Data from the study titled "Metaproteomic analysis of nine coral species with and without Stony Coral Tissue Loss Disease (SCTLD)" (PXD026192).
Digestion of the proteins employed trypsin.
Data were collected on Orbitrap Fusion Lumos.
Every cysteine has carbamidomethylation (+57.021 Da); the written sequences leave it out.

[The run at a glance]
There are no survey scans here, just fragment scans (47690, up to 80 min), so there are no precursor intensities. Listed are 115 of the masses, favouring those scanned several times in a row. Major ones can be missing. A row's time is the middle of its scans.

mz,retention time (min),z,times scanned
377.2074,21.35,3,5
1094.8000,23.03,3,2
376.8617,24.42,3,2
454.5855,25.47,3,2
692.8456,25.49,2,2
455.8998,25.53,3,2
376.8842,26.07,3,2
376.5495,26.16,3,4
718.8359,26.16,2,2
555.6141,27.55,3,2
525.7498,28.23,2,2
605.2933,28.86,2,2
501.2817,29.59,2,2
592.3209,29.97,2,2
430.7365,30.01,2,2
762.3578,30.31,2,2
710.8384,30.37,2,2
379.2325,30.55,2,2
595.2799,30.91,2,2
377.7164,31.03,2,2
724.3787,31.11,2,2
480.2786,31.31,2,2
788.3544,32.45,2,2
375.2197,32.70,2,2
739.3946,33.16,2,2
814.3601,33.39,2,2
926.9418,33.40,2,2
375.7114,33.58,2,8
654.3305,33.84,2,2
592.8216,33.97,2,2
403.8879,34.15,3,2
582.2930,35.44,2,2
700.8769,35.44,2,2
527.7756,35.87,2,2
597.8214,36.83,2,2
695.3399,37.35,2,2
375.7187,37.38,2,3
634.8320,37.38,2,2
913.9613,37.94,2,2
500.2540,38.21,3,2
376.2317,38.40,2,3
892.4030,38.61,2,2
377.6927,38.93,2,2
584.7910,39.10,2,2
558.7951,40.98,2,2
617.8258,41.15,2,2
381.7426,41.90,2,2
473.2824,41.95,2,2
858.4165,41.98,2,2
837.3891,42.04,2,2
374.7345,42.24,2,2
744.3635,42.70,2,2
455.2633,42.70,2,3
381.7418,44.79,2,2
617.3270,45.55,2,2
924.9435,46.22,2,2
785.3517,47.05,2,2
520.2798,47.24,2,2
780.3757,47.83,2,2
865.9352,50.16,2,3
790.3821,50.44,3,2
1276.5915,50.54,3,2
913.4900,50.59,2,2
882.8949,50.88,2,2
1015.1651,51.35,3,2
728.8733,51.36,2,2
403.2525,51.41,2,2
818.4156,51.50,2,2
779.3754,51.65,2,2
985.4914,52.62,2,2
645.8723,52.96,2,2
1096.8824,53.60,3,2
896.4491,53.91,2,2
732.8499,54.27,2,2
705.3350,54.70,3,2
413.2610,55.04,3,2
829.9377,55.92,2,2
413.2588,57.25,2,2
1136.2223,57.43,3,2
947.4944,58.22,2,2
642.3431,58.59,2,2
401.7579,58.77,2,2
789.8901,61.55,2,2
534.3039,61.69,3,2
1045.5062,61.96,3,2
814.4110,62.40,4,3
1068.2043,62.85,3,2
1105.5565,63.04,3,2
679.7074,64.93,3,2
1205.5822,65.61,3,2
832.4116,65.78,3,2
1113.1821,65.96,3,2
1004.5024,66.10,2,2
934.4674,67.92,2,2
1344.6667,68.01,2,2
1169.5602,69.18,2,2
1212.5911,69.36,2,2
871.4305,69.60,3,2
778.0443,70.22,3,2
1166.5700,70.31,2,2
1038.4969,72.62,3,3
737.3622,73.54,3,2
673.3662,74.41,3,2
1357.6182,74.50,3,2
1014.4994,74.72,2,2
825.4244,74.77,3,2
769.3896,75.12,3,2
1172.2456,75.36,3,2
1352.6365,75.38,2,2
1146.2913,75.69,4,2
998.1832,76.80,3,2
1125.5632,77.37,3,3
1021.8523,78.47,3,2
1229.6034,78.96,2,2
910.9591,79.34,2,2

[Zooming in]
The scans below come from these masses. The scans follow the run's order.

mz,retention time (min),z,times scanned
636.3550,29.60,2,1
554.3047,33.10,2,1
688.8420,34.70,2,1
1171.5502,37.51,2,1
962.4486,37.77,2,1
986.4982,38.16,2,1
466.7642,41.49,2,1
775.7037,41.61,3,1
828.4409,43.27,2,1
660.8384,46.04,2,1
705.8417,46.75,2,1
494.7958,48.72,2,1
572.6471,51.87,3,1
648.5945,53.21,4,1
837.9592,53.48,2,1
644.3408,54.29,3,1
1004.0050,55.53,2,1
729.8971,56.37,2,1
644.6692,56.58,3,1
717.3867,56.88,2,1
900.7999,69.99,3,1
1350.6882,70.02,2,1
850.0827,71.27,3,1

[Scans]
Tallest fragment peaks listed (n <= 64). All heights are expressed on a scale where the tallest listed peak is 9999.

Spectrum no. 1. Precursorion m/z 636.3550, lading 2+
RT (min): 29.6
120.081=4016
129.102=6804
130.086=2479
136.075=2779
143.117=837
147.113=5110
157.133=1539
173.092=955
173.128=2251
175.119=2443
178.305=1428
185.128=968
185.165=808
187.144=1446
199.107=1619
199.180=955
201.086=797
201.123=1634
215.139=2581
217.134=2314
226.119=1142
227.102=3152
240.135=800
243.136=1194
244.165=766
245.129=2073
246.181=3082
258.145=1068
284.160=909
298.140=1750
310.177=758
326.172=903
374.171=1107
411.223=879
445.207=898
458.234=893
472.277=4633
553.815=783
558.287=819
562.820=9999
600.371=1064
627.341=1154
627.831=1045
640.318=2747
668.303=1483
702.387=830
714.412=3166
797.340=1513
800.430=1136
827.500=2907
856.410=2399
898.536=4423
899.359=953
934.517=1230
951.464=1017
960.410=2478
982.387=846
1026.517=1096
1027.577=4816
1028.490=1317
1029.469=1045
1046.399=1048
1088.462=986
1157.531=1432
Best candidate: FPEALNKPEVK
Certainty: confident
Not ruled out: none found
Identified fragments: 120.081 F immonium; 129.102 y1-H2O; 130.086 y1-NH3; 147.113 y1; 157.133 internal AL-CO; 173.092 internal EA-CO; 185.128 internal AL; 199.107 internal PE-CO; 201.086 internal EA; 217.134 a2; 227.102 internal PE; 245.129 b2; 246.181 y2; 298.140 internal PEA; 326.172 internal PEV; 374.171 b3; 411.223 internal PEAL; 445.207 b4; 472.277 y4; 553.815 y10-H2O(2+); 558.287 b5; 562.820 y10(2+); 600.371 y5; 714.412 y6; 800.430 b7; 827.500 y7; 898.536 y8; 1026.517 b9; 1027.577 y9

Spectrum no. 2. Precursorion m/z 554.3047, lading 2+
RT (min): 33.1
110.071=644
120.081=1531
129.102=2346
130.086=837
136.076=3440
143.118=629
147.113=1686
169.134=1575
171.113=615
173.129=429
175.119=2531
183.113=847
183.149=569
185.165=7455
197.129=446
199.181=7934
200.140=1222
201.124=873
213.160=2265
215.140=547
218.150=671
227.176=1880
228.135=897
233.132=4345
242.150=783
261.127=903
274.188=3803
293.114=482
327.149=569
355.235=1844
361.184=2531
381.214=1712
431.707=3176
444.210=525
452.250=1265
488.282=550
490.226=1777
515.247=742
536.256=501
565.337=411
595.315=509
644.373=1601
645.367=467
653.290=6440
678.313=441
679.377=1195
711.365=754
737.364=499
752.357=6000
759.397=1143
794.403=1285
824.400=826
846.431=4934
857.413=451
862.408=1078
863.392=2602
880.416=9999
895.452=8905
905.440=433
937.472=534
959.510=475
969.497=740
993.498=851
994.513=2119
Best candidate: IVTDNLAYAK
Certainty: confident
Not ruled out: none found
Identified fragments: 129.102 y1-H2O; 130.086 y1-NH3; 136.076 Y immonium; 147.113 y1; 185.165 a2; 200.140 y2-H2O; 201.124 y2-NH3; 213.160 b2; 218.150 y2; 381.214 y3; 444.210 internal TDNL; 452.250 y4; 565.337 y5; 679.377 y6; 794.403 y7; 895.452 y8; 994.513 y9

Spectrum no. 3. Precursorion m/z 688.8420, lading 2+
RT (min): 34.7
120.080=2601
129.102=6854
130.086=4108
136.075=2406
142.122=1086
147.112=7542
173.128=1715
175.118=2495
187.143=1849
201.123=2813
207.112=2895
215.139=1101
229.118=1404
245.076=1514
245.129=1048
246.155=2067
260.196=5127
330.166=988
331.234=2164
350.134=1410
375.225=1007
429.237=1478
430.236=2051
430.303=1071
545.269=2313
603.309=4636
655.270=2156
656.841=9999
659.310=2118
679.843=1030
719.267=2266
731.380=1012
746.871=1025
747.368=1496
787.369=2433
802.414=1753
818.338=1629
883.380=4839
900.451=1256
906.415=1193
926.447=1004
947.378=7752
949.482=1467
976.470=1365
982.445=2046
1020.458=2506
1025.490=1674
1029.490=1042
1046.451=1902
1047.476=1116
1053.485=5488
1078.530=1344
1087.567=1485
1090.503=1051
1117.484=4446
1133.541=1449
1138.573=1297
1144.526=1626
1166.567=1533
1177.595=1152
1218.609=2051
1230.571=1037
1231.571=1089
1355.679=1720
Best candidate: [+42.0106]-M[+15.9949]REEDVEVAIK
Certainty: confident
Not ruled out: none found
Identified fragments: 129.102 y1-H2O; 130.086 y1-NH3; 147.112 y1; 260.196 y2; 331.234 y3; 430.303 y4; 655.270 b5-CH4SO; 656.841 precursor-CH4SO(2+); 679.843 precursor-H2O(2+); 719.267 b5; 818.338 b6; 883.380 b7-CH4SO; 947.378 b7; 982.445 b8-CH4SO; 1046.451 b8; 1053.485 b9-CH4SO; 1117.484 b9; 1166.567 b10-CH4SO; 1230.571 b10; 1231.571 b10 isotope

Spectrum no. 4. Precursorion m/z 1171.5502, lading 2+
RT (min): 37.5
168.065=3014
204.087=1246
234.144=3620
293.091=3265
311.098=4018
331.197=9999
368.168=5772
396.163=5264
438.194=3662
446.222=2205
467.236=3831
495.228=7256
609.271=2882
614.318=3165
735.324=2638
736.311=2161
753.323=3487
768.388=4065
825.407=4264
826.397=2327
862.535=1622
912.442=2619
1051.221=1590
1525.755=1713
Best candidate: SGNHVNGSPFSVM[+15.9949]VSGPGPADPSK via the M+1 peak
Certainty: probable
Not ruled out: none found
Identified fragments: 234.144 y2; 331.197 y3; 368.168 a4; 396.163 b4; 438.194 internal PGPAD; 446.222 y4; 467.236 a5; 495.228 b5; 609.271 b6; 614.318 y6; 753.323 b8; 768.388 y8; 825.407 y9; 912.442 y10

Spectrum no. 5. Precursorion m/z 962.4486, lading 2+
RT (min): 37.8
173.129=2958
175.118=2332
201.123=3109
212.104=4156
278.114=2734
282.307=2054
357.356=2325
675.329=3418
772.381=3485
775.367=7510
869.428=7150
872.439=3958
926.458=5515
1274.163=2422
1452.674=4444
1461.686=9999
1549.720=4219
Best candidate: YGGPPPNWEGPPPGTGSEK
Certainty: probable
Not ruled out: none found
Identified fragments: 212.104 internal PN; 278.114 b3; 675.329 y7; 772.381 y8; 775.367 y15(2+); 869.428 y9; 926.458 y10; 1452.674 y14; 1549.720 y15

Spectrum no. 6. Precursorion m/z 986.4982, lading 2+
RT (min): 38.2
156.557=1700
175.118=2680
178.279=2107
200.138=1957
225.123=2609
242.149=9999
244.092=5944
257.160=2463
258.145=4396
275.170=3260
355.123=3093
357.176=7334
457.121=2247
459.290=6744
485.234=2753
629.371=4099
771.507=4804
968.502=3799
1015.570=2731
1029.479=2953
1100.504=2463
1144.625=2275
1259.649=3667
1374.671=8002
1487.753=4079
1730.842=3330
Best candidate: LQDQLDDEEDAK[+14.0157]VALQK
Certainty: likely
Not ruled out: LQDQLDDEED[+14.0157]AKVALQK - unlikely; LQDQLDDEE[+14.0157]DAKVALQK - unlikely
The doubt is over which residue is modified.
Identified fragments (best match): 225.123 b2-NH3; 242.149 b2; 244.092 internal QD; 257.160 y2-H2O; 258.145 y2-NH3; 275.170 y2; 357.176 b3; 459.290 y4; 485.234 b4; 771.507 y7; 1015.570 y9; 1144.625 y10; 1259.649 y11; 1374.671 y12; 1487.753 y13; 1730.842 y15

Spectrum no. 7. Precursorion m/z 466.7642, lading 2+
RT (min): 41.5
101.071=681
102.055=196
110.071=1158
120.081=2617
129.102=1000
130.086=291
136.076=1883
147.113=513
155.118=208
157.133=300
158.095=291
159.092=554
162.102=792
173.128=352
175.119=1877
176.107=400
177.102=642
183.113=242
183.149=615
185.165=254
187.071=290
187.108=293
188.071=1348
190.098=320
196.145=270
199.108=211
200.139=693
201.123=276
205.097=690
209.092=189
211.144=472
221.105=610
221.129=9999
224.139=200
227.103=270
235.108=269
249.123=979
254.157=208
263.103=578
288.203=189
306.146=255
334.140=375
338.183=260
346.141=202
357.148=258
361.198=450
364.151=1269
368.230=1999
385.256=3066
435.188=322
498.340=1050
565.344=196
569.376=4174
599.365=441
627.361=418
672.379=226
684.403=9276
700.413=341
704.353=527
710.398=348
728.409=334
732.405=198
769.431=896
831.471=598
Best candidate: TFDAIPLR
Certainty: confident
Not ruled out: none found
Identified fragments: 120.081 F immonium; 158.095 y1-NH3; 175.119 y1; 183.149 internal IP-CO; 187.071 internal DA; 211.144 internal IP; 221.129 a2; 235.108 internal FD-CO; 249.123 b2; 263.103 internal FD; 288.203 y2; 334.140 internal FDA; 346.141 b3-H2O; 364.151 b3; 368.230 y3-NH3; 385.256 y3; 435.188 b4; 498.340 y4; 569.376 y5; 684.403 y6; 831.471 y7

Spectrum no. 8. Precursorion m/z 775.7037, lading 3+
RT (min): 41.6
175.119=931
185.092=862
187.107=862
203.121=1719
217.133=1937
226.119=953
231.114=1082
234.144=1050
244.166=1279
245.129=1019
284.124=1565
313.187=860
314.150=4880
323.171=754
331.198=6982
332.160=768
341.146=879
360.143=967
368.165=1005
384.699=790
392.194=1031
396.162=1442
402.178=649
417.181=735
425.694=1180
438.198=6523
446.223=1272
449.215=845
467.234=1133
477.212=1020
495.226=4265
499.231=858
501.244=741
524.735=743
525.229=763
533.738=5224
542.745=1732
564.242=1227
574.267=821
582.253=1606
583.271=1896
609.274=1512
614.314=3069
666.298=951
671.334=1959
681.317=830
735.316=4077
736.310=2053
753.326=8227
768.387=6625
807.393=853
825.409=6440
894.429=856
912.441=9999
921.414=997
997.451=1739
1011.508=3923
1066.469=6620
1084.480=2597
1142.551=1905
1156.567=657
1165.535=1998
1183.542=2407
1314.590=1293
Best candidate: SGNHVNGSPFSVMVSGPGPADPSK
Certainty: confident
Not ruled out: none found
Identified fragments: 185.092 internal SP; 187.107 internal SV; 203.121 internal VM-CO; 217.133 internal PF-CO; 226.119 internal GPA; 231.114 internal VM; 234.144 y2; 245.129 internal PF; 284.124 internal PAD; 313.187 y3-H2O; 314.150 internal SPF-H2O; 323.171 internal PGPA; 331.198 y3; 332.160 internal SPF; 341.146 internal GPAD; 368.165 b8-H2O(2+); 384.699 y8(2+); 396.162 b4; 417.181 b9-NH3(2+); 425.694 b9(2+); 438.198 internal PGPAD; 446.223 y4; 467.234 a5; 495.226 b5; 499.231 b10(2+); 533.738 b11-H2O(2+); 542.745 b11(2+); 583.271 b12-H2O(2+); 609.274 b6; 614.314 y6; 666.298 b7; 671.334 y7; 735.316 b8-H2O; 753.326 b8; 768.387 y8; 807.393 y9-H2O; 825.409 y9; 894.429 y10-H2O; 912.441 y10; 997.451 b10; 1011.508 y11; 1066.469 b11-H2O; 1084.480 b11; 1142.551 y12; 1165.535 b12-H2O; 1183.542 b12; 1314.590 b13

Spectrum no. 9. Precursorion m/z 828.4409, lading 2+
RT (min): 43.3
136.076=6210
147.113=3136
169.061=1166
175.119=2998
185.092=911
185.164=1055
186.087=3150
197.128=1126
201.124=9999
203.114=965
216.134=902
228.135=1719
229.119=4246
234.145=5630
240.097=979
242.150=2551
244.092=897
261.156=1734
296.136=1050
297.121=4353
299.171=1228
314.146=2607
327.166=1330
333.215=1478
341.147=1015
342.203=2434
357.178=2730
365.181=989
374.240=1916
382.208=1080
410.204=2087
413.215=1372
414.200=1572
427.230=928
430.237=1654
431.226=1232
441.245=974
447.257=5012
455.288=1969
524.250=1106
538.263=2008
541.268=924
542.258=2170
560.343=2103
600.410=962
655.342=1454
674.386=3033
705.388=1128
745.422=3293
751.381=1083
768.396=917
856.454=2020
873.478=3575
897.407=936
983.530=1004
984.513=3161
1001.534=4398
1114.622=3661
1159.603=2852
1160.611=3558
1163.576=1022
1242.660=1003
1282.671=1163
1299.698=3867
Best candidate: DLQGQLQQANVNISK
Certainty: confident
Not ruled out: none found
Identified fragments: 147.113 y1; 186.087 internal QG; 201.124 a2; 216.134 y2-H2O; 228.135 internal NI; 229.119 b2; 234.145 y2; 242.150 internal LQ; 299.171 internal LQG; 314.146 internal QGQ; 357.178 b3; 413.215 internal QANV; 414.200 b4; 427.230 internal LQGQ; 441.245 internal LQQA; 524.250 b5-H2O; 542.258 b5; 560.343 y5; 655.342 b6; 674.386 y6; 705.388 y13-H2O(2+); 745.422 y7; 856.454 y8-NH3; 873.478 y8; 983.530 y9-H2O; 984.513 y9-NH3; 1001.534 y9; 1114.622 y10; 1282.671 y12-NH3; 1299.698 y12

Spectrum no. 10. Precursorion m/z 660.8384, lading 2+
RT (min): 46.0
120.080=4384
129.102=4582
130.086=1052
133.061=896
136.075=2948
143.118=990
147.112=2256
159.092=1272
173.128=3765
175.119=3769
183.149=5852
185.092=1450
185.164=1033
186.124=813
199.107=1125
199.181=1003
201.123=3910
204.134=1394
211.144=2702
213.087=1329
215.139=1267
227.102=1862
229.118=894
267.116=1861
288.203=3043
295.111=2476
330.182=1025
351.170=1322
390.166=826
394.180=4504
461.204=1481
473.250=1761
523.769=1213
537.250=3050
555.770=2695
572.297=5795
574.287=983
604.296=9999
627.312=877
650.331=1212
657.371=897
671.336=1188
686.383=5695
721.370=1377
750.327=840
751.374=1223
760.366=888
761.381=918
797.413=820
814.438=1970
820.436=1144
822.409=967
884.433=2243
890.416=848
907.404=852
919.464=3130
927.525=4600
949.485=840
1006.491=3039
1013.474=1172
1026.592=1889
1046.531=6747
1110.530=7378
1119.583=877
Best candidate: LPPEYAIWM[+15.9949]GK
Certainty: confident
Not ruled out: none found
Identified fragments: 129.102 y1-H2O; 130.086 y1-NH3; 136.075 Y immonium; 147.112 y1; 159.092 W immonium; 183.149 a2; 186.124 y2-H2O; 204.134 y2; 211.144 b2; 351.170 y3; 390.166 internal PEY; 461.204 internal PEYA; 473.250 y4-CH4SO; 523.769 y9-CH4SO(2+); 537.250 y4; 555.770 y9(2+); 572.297 y10-CH4SO(2+); 574.287 internal PEYAI; 604.296 y10(2+); 650.331 y5; 657.371 y6-CH4SO; 671.336 b6; 721.370 y6; 760.366 internal PEYAIW; 820.436 y7-CH4SO; 884.433 y7; 1013.474 y8; 1046.531 y9-CH4SO; 1110.530 y9

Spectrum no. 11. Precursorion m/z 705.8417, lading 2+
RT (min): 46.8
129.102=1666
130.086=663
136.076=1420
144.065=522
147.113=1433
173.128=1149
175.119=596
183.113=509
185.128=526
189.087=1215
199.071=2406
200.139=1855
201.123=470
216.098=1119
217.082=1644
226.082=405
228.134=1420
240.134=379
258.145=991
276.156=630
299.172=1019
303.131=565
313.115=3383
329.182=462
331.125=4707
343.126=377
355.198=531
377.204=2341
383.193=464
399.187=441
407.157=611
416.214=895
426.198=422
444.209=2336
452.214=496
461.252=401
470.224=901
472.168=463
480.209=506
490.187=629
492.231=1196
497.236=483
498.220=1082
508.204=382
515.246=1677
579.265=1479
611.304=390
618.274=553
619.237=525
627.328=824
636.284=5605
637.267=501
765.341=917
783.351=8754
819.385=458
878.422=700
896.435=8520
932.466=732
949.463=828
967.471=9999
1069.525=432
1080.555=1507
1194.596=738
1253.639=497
Best candidate: unknown

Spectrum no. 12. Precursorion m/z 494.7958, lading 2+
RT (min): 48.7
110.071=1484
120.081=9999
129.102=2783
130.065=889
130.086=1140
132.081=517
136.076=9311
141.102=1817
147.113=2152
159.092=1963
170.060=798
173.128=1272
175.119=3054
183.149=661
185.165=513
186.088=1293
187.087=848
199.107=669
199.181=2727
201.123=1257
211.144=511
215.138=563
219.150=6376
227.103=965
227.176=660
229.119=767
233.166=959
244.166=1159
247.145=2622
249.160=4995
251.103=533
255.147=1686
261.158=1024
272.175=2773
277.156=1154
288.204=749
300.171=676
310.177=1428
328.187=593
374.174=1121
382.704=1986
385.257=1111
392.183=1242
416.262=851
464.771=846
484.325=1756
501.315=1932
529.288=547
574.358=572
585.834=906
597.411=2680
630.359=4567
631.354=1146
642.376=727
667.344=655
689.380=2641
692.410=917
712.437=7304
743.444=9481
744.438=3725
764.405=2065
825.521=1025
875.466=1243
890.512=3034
Best candidate: YLDLVIPR
Certainty: confident
Not ruled out: none found
Identified fragments: 136.076 Y immonium; 175.119 y1; 249.160 a2; 255.147 y2-NH3; 272.175 y2; 277.156 b2; 328.187 internal DLV; 374.174 b3-H2O; 385.257 y3; 392.183 b3; 484.325 y4; 597.411 y5; 712.437 y6; 825.521 y7

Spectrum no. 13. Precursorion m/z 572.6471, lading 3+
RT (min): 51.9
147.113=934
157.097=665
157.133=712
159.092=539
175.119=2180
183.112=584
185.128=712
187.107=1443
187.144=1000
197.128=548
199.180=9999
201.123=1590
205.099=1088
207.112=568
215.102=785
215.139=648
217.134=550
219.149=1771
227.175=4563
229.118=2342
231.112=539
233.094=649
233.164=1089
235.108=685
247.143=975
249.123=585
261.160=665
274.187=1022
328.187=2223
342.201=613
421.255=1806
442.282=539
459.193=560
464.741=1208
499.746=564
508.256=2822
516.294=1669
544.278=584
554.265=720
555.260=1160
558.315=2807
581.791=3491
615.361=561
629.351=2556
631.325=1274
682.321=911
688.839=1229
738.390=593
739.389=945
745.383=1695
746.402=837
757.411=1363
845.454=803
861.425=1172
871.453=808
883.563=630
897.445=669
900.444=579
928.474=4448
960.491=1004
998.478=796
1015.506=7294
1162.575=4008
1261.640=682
Best candidate: LILDVFSGNQAHFVR
Certainty: confident
Not ruled out: none found
Identified fragments: 175.119 y1; 187.107 internal DV-CO; 199.180 a2; 201.123 internal LD-CO; 207.112 internal FS-CO; 215.102 internal DV; 219.149 internal VF-CO; 227.175 b2; 229.118 internal LD; 235.108 internal FS; 247.143 internal VF; 274.187 y2; 328.187 internal LDV; 342.201 internal ILD; 421.255 y3; 464.741 y8(2+); 499.746 y9-NH3(2+); 508.256 y9(2+); 558.315 y4; 581.791 y10(2+); 629.351 y5; 631.325 y11(2+); 688.839 y12(2+); 745.383 y13(2+); 757.411 y6; 871.453 y7; 928.474 y8; 998.478 y9-NH3; 1015.506 y9; 1162.575 y10; 1261.640 y11

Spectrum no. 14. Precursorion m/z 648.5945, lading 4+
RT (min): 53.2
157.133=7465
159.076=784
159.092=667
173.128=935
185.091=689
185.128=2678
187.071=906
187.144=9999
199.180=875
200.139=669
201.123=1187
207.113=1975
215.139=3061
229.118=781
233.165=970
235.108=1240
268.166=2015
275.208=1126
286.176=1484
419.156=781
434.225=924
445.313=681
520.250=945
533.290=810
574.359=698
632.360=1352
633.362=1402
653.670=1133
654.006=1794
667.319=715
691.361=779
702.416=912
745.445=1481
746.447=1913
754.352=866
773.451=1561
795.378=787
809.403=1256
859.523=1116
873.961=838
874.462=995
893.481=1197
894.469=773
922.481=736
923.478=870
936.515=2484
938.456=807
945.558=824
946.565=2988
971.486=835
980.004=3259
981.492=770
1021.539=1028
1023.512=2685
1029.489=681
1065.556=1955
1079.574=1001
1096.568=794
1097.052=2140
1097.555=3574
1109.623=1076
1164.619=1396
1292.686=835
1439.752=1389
Best candidate: AITIFSPDGHLFQVEYAQEAVKK
Certainty: confident
Not ruled out: none found
Identified fragments: 157.133 a2; 185.091 internal SP; 185.128 b2; 187.144 internal IT-CO; 201.123 internal VE-CO; 207.113 internal FS-CO; 215.139 internal IT; 229.118 internal VE; 235.108 internal FS; 268.166 b3-H2O; 275.208 y2; 286.176 b3; 445.313 y4; 520.250 internal PDGHL; 574.359 y5; 633.362 b6; 653.670 y17(3+); 654.006 y17(3+) isotope; 667.319 internal PDGHLF; 702.416 y6; 773.451 y7; 873.961 y15(2+); 874.462 y15(2+) isotope; 936.515 y8; 971.486 y17-NH3(2+); 980.004 y17(2+); 1023.512 y18(2+); 1065.556 y9; 1097.052 y19(2+); 1097.555 y19(2+) isotope; 1164.619 y10; 1292.686 y11; 1439.752 y12

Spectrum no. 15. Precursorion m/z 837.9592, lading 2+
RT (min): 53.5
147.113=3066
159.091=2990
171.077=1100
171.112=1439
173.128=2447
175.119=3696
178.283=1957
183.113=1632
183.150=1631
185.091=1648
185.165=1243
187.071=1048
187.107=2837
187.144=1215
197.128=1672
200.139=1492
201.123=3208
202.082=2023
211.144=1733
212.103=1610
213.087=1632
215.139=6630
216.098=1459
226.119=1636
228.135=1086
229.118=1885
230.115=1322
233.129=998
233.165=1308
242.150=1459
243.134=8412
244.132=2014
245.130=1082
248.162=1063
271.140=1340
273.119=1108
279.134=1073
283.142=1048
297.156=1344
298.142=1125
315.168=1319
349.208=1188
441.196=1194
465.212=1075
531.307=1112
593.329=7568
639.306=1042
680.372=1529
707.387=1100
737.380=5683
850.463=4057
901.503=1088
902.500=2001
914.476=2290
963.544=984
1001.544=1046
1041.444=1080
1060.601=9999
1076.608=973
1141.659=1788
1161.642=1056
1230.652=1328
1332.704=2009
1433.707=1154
Best candidate: IEVGDTPLLGSPFTTK
Certainty: probable
Not ruled out: none found
Identified fragments: 147.113 y1; 215.139 a2; 243.134 b2; 248.162 y2; 349.208 y3; 593.329 y5; 680.372 y6; 737.380 y7; 850.463 y8; 963.544 y9; 1060.601 y10; 1161.642 y11

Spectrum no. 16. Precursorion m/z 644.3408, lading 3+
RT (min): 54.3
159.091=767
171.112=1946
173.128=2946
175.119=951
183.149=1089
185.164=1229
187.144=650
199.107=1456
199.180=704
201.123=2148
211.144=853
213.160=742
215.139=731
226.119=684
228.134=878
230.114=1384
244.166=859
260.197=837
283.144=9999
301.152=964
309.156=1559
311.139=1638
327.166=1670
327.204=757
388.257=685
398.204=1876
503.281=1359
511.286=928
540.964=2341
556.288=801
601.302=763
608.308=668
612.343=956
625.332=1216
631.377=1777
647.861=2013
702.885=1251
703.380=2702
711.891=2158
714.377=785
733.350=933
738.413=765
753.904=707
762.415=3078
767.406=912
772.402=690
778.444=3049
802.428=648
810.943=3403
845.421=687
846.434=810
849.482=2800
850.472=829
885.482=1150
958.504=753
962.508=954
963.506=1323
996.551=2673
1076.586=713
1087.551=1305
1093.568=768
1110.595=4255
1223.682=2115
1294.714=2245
Best candidate: YFPTQALNFAFKDQIK
Certainty: confident
Not ruled out: none found
Identified fragments: 171.112 internal PT-CO; 199.107 internal PT; 228.134 internal LN; 230.114 internal TQ; 260.197 y2; 283.144 a2; 301.152 internal TQA; 309.156 internal PTQ-H2O; 311.139 b2; 327.166 internal PTQ; 388.257 y3; 398.204 internal PTQA; 503.281 y4; 511.286 internal PTQAL; 540.964 y14(3+); 612.343 y10(2+); 625.332 internal PTQALN; 631.377 y5; 647.861 y11(2+); 702.885 y12-H2O(2+); 703.380 y12-NH3(2+); 711.891 y12(2+); 753.904 y13-NH3(2+); 762.415 y13(2+); 778.444 y6; 802.428 y14-NH3(2+); 810.943 y14(2+); 849.482 y7; 996.551 y8; 1093.568 y9-NH3; 1110.595 y9; 1223.682 y10; 1294.714 y11

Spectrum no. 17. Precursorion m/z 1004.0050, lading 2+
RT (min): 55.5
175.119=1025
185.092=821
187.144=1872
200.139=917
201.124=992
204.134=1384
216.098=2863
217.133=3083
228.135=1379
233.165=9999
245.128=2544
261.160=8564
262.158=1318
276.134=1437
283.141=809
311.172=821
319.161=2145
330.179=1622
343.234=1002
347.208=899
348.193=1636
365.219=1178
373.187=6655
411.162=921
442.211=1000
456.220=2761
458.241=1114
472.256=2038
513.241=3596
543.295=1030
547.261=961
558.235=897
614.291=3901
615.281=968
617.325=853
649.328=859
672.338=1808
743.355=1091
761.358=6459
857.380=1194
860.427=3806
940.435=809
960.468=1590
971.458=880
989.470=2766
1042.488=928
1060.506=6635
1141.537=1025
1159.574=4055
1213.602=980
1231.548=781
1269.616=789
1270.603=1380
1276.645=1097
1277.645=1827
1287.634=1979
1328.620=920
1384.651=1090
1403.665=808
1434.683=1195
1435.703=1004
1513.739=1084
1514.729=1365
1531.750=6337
Best candidate: FLSQPFQVAEVFTGHDGK
Certainty: confident
Not ruled out: none found
Identified fragments: 200.139 internal QV-CO; 201.124 internal LS; 204.134 y2; 216.098 internal SQ; 217.133 internal PF-CO; 228.135 internal QV; 233.165 a2; 245.128 internal PF; 261.160 b2; 276.134 internal FQ; 319.161 y3; 330.179 b3-H2O; 348.193 b3; 373.187 internal QPF; 411.162 internal TGHD; 456.220 y4; 458.241 b4-H2O; 472.256 internal PFQV; 513.241 y5; 543.295 internal PFQVA; 614.291 y6; 672.338 internal PFQVAE; 761.358 y7; 860.427 y8; 971.458 y9-H2O; 989.470 y9; 1042.488 y10-H2O; 1060.506 y10; 1159.574 y11; 1269.616 y12-H2O; 1270.603 y12-NH3; 1287.634 y12; 1513.739 y14-H2O; 1514.729 y14-NH3; 1531.750 y14

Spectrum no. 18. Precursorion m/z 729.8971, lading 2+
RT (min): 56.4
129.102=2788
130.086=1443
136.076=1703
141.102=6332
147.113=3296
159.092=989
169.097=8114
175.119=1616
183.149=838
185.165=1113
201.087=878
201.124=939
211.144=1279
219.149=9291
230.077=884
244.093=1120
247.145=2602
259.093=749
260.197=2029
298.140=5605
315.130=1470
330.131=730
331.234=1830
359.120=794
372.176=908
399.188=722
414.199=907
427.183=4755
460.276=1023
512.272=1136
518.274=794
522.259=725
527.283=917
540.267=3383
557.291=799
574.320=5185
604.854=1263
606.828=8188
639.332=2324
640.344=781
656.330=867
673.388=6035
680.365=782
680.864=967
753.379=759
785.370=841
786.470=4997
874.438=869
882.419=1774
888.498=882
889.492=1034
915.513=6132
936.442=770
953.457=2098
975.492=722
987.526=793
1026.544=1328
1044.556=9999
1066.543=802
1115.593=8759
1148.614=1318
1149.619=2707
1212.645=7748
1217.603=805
Best candidate: VFPAEELVNEAIK
Certainty: confident
Not ruled out: none found
Identified fragments: 129.102 y1-H2O; 130.086 y1-NH3; 141.102 internal PA-CO; 147.113 y1; 169.097 internal PA; 201.087 internal AE; 219.149 a2; 244.093 internal NE; 247.145 b2; 259.093 internal EE; 260.197 y2; 298.140 internal PAE; 315.130 internal NEA; 330.131 internal AEE; 331.234 y3; 372.176 internal EEL; 414.199 internal VNEA; 427.183 internal PAEE; 460.276 y4; 540.267 internal PAEEL; 557.291 y5-NH3; 574.320 y5; 606.828 y11(2+); 639.332 internal PAEELV; 673.388 y6; 680.365 y12(2+); 680.864 y12(2+) isotope; 786.470 y7; 915.513 y8; 1026.544 y9-H2O; 1044.556 y9; 1115.593 y10; 1212.645 y11

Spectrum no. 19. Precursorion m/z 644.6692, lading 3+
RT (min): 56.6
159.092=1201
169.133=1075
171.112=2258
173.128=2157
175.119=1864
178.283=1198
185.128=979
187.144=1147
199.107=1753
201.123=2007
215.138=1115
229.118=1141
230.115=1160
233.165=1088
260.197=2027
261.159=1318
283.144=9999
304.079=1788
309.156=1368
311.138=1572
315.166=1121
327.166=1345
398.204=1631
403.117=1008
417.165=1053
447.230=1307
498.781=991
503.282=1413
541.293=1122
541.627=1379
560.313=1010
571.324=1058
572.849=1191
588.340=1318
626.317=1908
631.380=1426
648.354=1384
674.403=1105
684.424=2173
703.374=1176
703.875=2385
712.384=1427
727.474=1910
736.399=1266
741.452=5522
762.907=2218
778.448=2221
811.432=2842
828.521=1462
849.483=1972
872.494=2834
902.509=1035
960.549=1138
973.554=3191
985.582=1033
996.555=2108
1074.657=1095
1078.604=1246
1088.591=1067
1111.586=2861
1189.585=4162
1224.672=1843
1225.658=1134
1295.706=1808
Compared with scan 16, the neutral mass is about 0.99 Da heavier. Recurring here: scan 16's b2, y2, y4, y5, y6, y7 and y8. Shifted by that mass, divided by the ion's charge: scan 16's y9 to 1111.586, y10 to 1224.672, y11 to 1295.706, y11(2+) to 648.354, y12(2+) to 712.384.
Best candidate: YFPTQALN[+0.9840]FAFKDQIK
Certainty: confident
Not ruled out: none found
Identified fragments: 260.197 y2; 283.144 a2; 309.156 internal PTQ-H2O; 311.138 b2; 327.166 internal PTQ; 398.204 internal PTQA; 498.781 y8(2+); 503.282 y4; 541.293 y14(3+); 541.627 y14(3+) isotope; 626.317 internal PTQALN[+0.9840]; 631.380 y5; 648.354 y11(2+); 703.374 y12-H2O(2+); 703.875 y12-NH3(2+); 712.384 y12(2+); 762.907 y13(2+); 778.448 y6; 811.432 y14(2+); 849.483 y7; 996.555 y8; 1111.586 y9; 1224.672 y10; 1295.706 y11

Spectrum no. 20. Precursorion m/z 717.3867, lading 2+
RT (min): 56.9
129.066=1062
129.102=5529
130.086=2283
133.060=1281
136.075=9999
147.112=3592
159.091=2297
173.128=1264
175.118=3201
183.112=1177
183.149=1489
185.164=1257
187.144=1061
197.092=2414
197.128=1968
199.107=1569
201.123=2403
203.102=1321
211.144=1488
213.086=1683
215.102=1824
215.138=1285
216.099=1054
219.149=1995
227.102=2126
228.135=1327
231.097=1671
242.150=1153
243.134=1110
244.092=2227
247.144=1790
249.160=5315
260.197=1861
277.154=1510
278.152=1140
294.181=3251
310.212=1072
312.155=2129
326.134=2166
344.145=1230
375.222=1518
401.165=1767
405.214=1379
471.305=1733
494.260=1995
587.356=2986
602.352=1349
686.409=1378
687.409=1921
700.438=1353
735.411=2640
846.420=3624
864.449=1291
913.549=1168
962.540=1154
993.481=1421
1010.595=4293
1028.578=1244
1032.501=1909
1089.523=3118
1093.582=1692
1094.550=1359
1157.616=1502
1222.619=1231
Best candidate: IPEMNLAFAISAR via the M+1 peak
Certainty: likely
Not ruled out: none found
Identified fragments: 175.118 y1; 183.149 a2; 211.144 b2; 735.411 y7; 962.540 y9; 1093.582 y10; 1222.619 y11

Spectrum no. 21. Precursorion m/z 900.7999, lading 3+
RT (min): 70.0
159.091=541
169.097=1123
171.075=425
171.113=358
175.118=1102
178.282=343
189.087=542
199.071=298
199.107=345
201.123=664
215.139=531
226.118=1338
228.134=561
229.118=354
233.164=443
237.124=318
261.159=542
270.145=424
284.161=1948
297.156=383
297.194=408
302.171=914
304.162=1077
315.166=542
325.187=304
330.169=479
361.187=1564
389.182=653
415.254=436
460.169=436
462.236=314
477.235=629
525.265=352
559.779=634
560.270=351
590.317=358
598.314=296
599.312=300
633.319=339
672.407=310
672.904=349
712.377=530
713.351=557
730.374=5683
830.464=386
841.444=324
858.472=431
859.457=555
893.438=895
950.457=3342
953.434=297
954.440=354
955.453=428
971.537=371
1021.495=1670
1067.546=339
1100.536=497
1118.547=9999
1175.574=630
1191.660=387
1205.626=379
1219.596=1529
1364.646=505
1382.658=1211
Best candidate: STLLNSLFLTDIYTPAAYPSVEER
Certainty: probable
Not ruled out: none found
Identified fragments: 169.097 internal PA; 171.075 b2-H2O; 171.113 internal TP-CO; 175.118 y1; 189.087 b2; 199.107 internal TP; 201.123 internal SL; 215.139 internal TL; 228.134 internal LN; 229.118 internal DI; 233.164 internal LF-CO; 261.159 internal LF; 270.145 internal TPA; 284.161 b3-H2O; 297.156 internal LNS-H2O; 302.171 b3; 304.162 y2; 315.166 internal LNS; 415.254 b4; 462.236 internal NSLF; 477.235 internal FLTD; 559.779 y10(2+); 598.314 b6-H2O; 858.472 b8-H2O; 859.457 b8-NH3; 950.457 y8; 1021.495 y9; 1100.536 y10-H2O; 1118.547 y10; 1219.596 y11; 1364.646 y12-H2O; 1382.658 y12

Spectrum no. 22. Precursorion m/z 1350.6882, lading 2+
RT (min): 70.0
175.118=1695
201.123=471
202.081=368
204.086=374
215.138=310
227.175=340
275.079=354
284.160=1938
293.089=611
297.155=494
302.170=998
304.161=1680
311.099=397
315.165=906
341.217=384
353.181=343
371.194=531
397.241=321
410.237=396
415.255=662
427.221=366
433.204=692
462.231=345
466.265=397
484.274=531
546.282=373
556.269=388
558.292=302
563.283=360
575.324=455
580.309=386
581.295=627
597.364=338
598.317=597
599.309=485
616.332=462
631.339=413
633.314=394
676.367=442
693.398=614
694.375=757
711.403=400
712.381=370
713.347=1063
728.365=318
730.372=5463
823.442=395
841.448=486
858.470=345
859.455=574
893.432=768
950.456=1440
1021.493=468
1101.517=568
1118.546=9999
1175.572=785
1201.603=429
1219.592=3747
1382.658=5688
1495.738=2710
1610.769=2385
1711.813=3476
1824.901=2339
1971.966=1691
The same neutral mass as scan 21, in a different charge state and at about the same time. Shared peaks include that scan's b4, y1, y2, y8, y9, y10, y11 and y12.
Best candidate: STLLNSLFLTDIYTPAAYPSVEER
Certainty: confident
Not ruled out: none found
Identified fragments: 175.118 y1; 201.123 internal SL; 202.081 internal NS; 215.138 internal TL; 227.175 internal LL; 284.160 b3-H2O; 297.155 internal LNS-H2O; 302.170 b3; 304.161 y2; 315.165 internal LNS; 341.217 internal LLN; 397.241 b4-H2O; 415.255 b4; 433.204 y3; 462.231 internal NSLF; 598.317 b6-H2O; 616.332 b6; 711.403 b7-H2O; 712.381 b7-NH3; 858.470 b8-H2O; 859.455 b8-NH3; 950.456 y8; 1021.493 y9; 1101.517 y10-NH3; 1118.546 y10; 1219.592 y11; 1382.658 y12; 1495.738 y13; 1610.769 y14; 1711.813 y15; 1824.901 y16; 1971.966 y17

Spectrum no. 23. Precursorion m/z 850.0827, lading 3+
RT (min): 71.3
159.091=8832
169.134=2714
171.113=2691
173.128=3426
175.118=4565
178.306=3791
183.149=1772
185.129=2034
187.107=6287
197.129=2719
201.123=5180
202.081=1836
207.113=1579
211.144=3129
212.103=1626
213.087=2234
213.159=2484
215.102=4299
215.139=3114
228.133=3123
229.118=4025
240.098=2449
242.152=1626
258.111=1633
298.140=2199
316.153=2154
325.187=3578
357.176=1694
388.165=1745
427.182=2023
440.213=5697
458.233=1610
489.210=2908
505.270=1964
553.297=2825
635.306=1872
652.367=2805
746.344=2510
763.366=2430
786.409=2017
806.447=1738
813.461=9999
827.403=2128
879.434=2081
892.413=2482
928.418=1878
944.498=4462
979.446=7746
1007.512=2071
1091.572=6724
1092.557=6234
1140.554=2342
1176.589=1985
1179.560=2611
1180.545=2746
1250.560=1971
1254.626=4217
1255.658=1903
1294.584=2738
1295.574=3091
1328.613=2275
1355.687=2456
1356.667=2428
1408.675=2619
Best candidate: SNWTPVQDLVIDSLSEQMDELK via the M+1 peak
Certainty: confident
Not ruled out: none found
Identified fragments: 159.091 W immonium; 202.081 b2; 298.140 internal IDS-H2O; 316.153 internal IDS; 325.187 internal PVQ; 357.176 internal QDL; 388.165 b3; 440.213 internal PVQD; 489.210 b4; 553.297 internal PVQDL; 635.306 y5; 652.367 internal PVQDLV; 746.344 y6-NH3; 763.366 y6; 892.413 y7; 928.418 b8; 979.446 y8; 1140.554 b10; 1179.560 y10; 1294.584 y11

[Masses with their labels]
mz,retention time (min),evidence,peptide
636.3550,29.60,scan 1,FPEALNKPEVK
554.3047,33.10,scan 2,IVTDNLAYAK
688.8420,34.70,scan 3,[+42.0106]-M[+15.9949]REEDVEVAIK
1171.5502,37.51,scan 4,SGNHVNGSPFSVM[+15.9949]VSGPGPADPSK via the M+1 peak
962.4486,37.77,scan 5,YGGPPPNWEGPPPGTGSEK
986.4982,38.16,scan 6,LQDQLDDEEDAK[+14.0157]VALQK (site uncertain)
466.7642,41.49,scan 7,TFDAIPLR
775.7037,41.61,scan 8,SGNHVNGSPFSVMVSGPGPADPSK
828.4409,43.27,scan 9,DLQGQLQQANVNISK
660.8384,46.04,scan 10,LPPEYAIWM[+15.9949]GK
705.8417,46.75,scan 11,unknown
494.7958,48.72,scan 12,YLDLVIPR
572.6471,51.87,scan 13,LILDVFSGNQAHFVR
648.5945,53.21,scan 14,AITIFSPDGHLFQVEYAQEAVKK
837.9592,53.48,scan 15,IEVGDTPLLGSPFTTK
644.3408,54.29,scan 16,YFPTQALNFAFKDQIK
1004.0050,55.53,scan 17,FLSQPFQVAEVFTGHDGK
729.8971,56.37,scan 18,VFPAEELVNEAIK
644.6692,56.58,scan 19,YFPTQALN[+0.9840]FAFKDQIK
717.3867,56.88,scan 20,IPEMNLAFAISAR via the M+1 peak (uncertain)
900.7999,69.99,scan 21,STLLNSLFLTDIYTPAAYPSVEER
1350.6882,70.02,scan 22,STLLNSLFLTDIYTPAAYPSVEER
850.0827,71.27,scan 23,SNWTPVQDLVIDSLSEQMDELK via the M+1 peak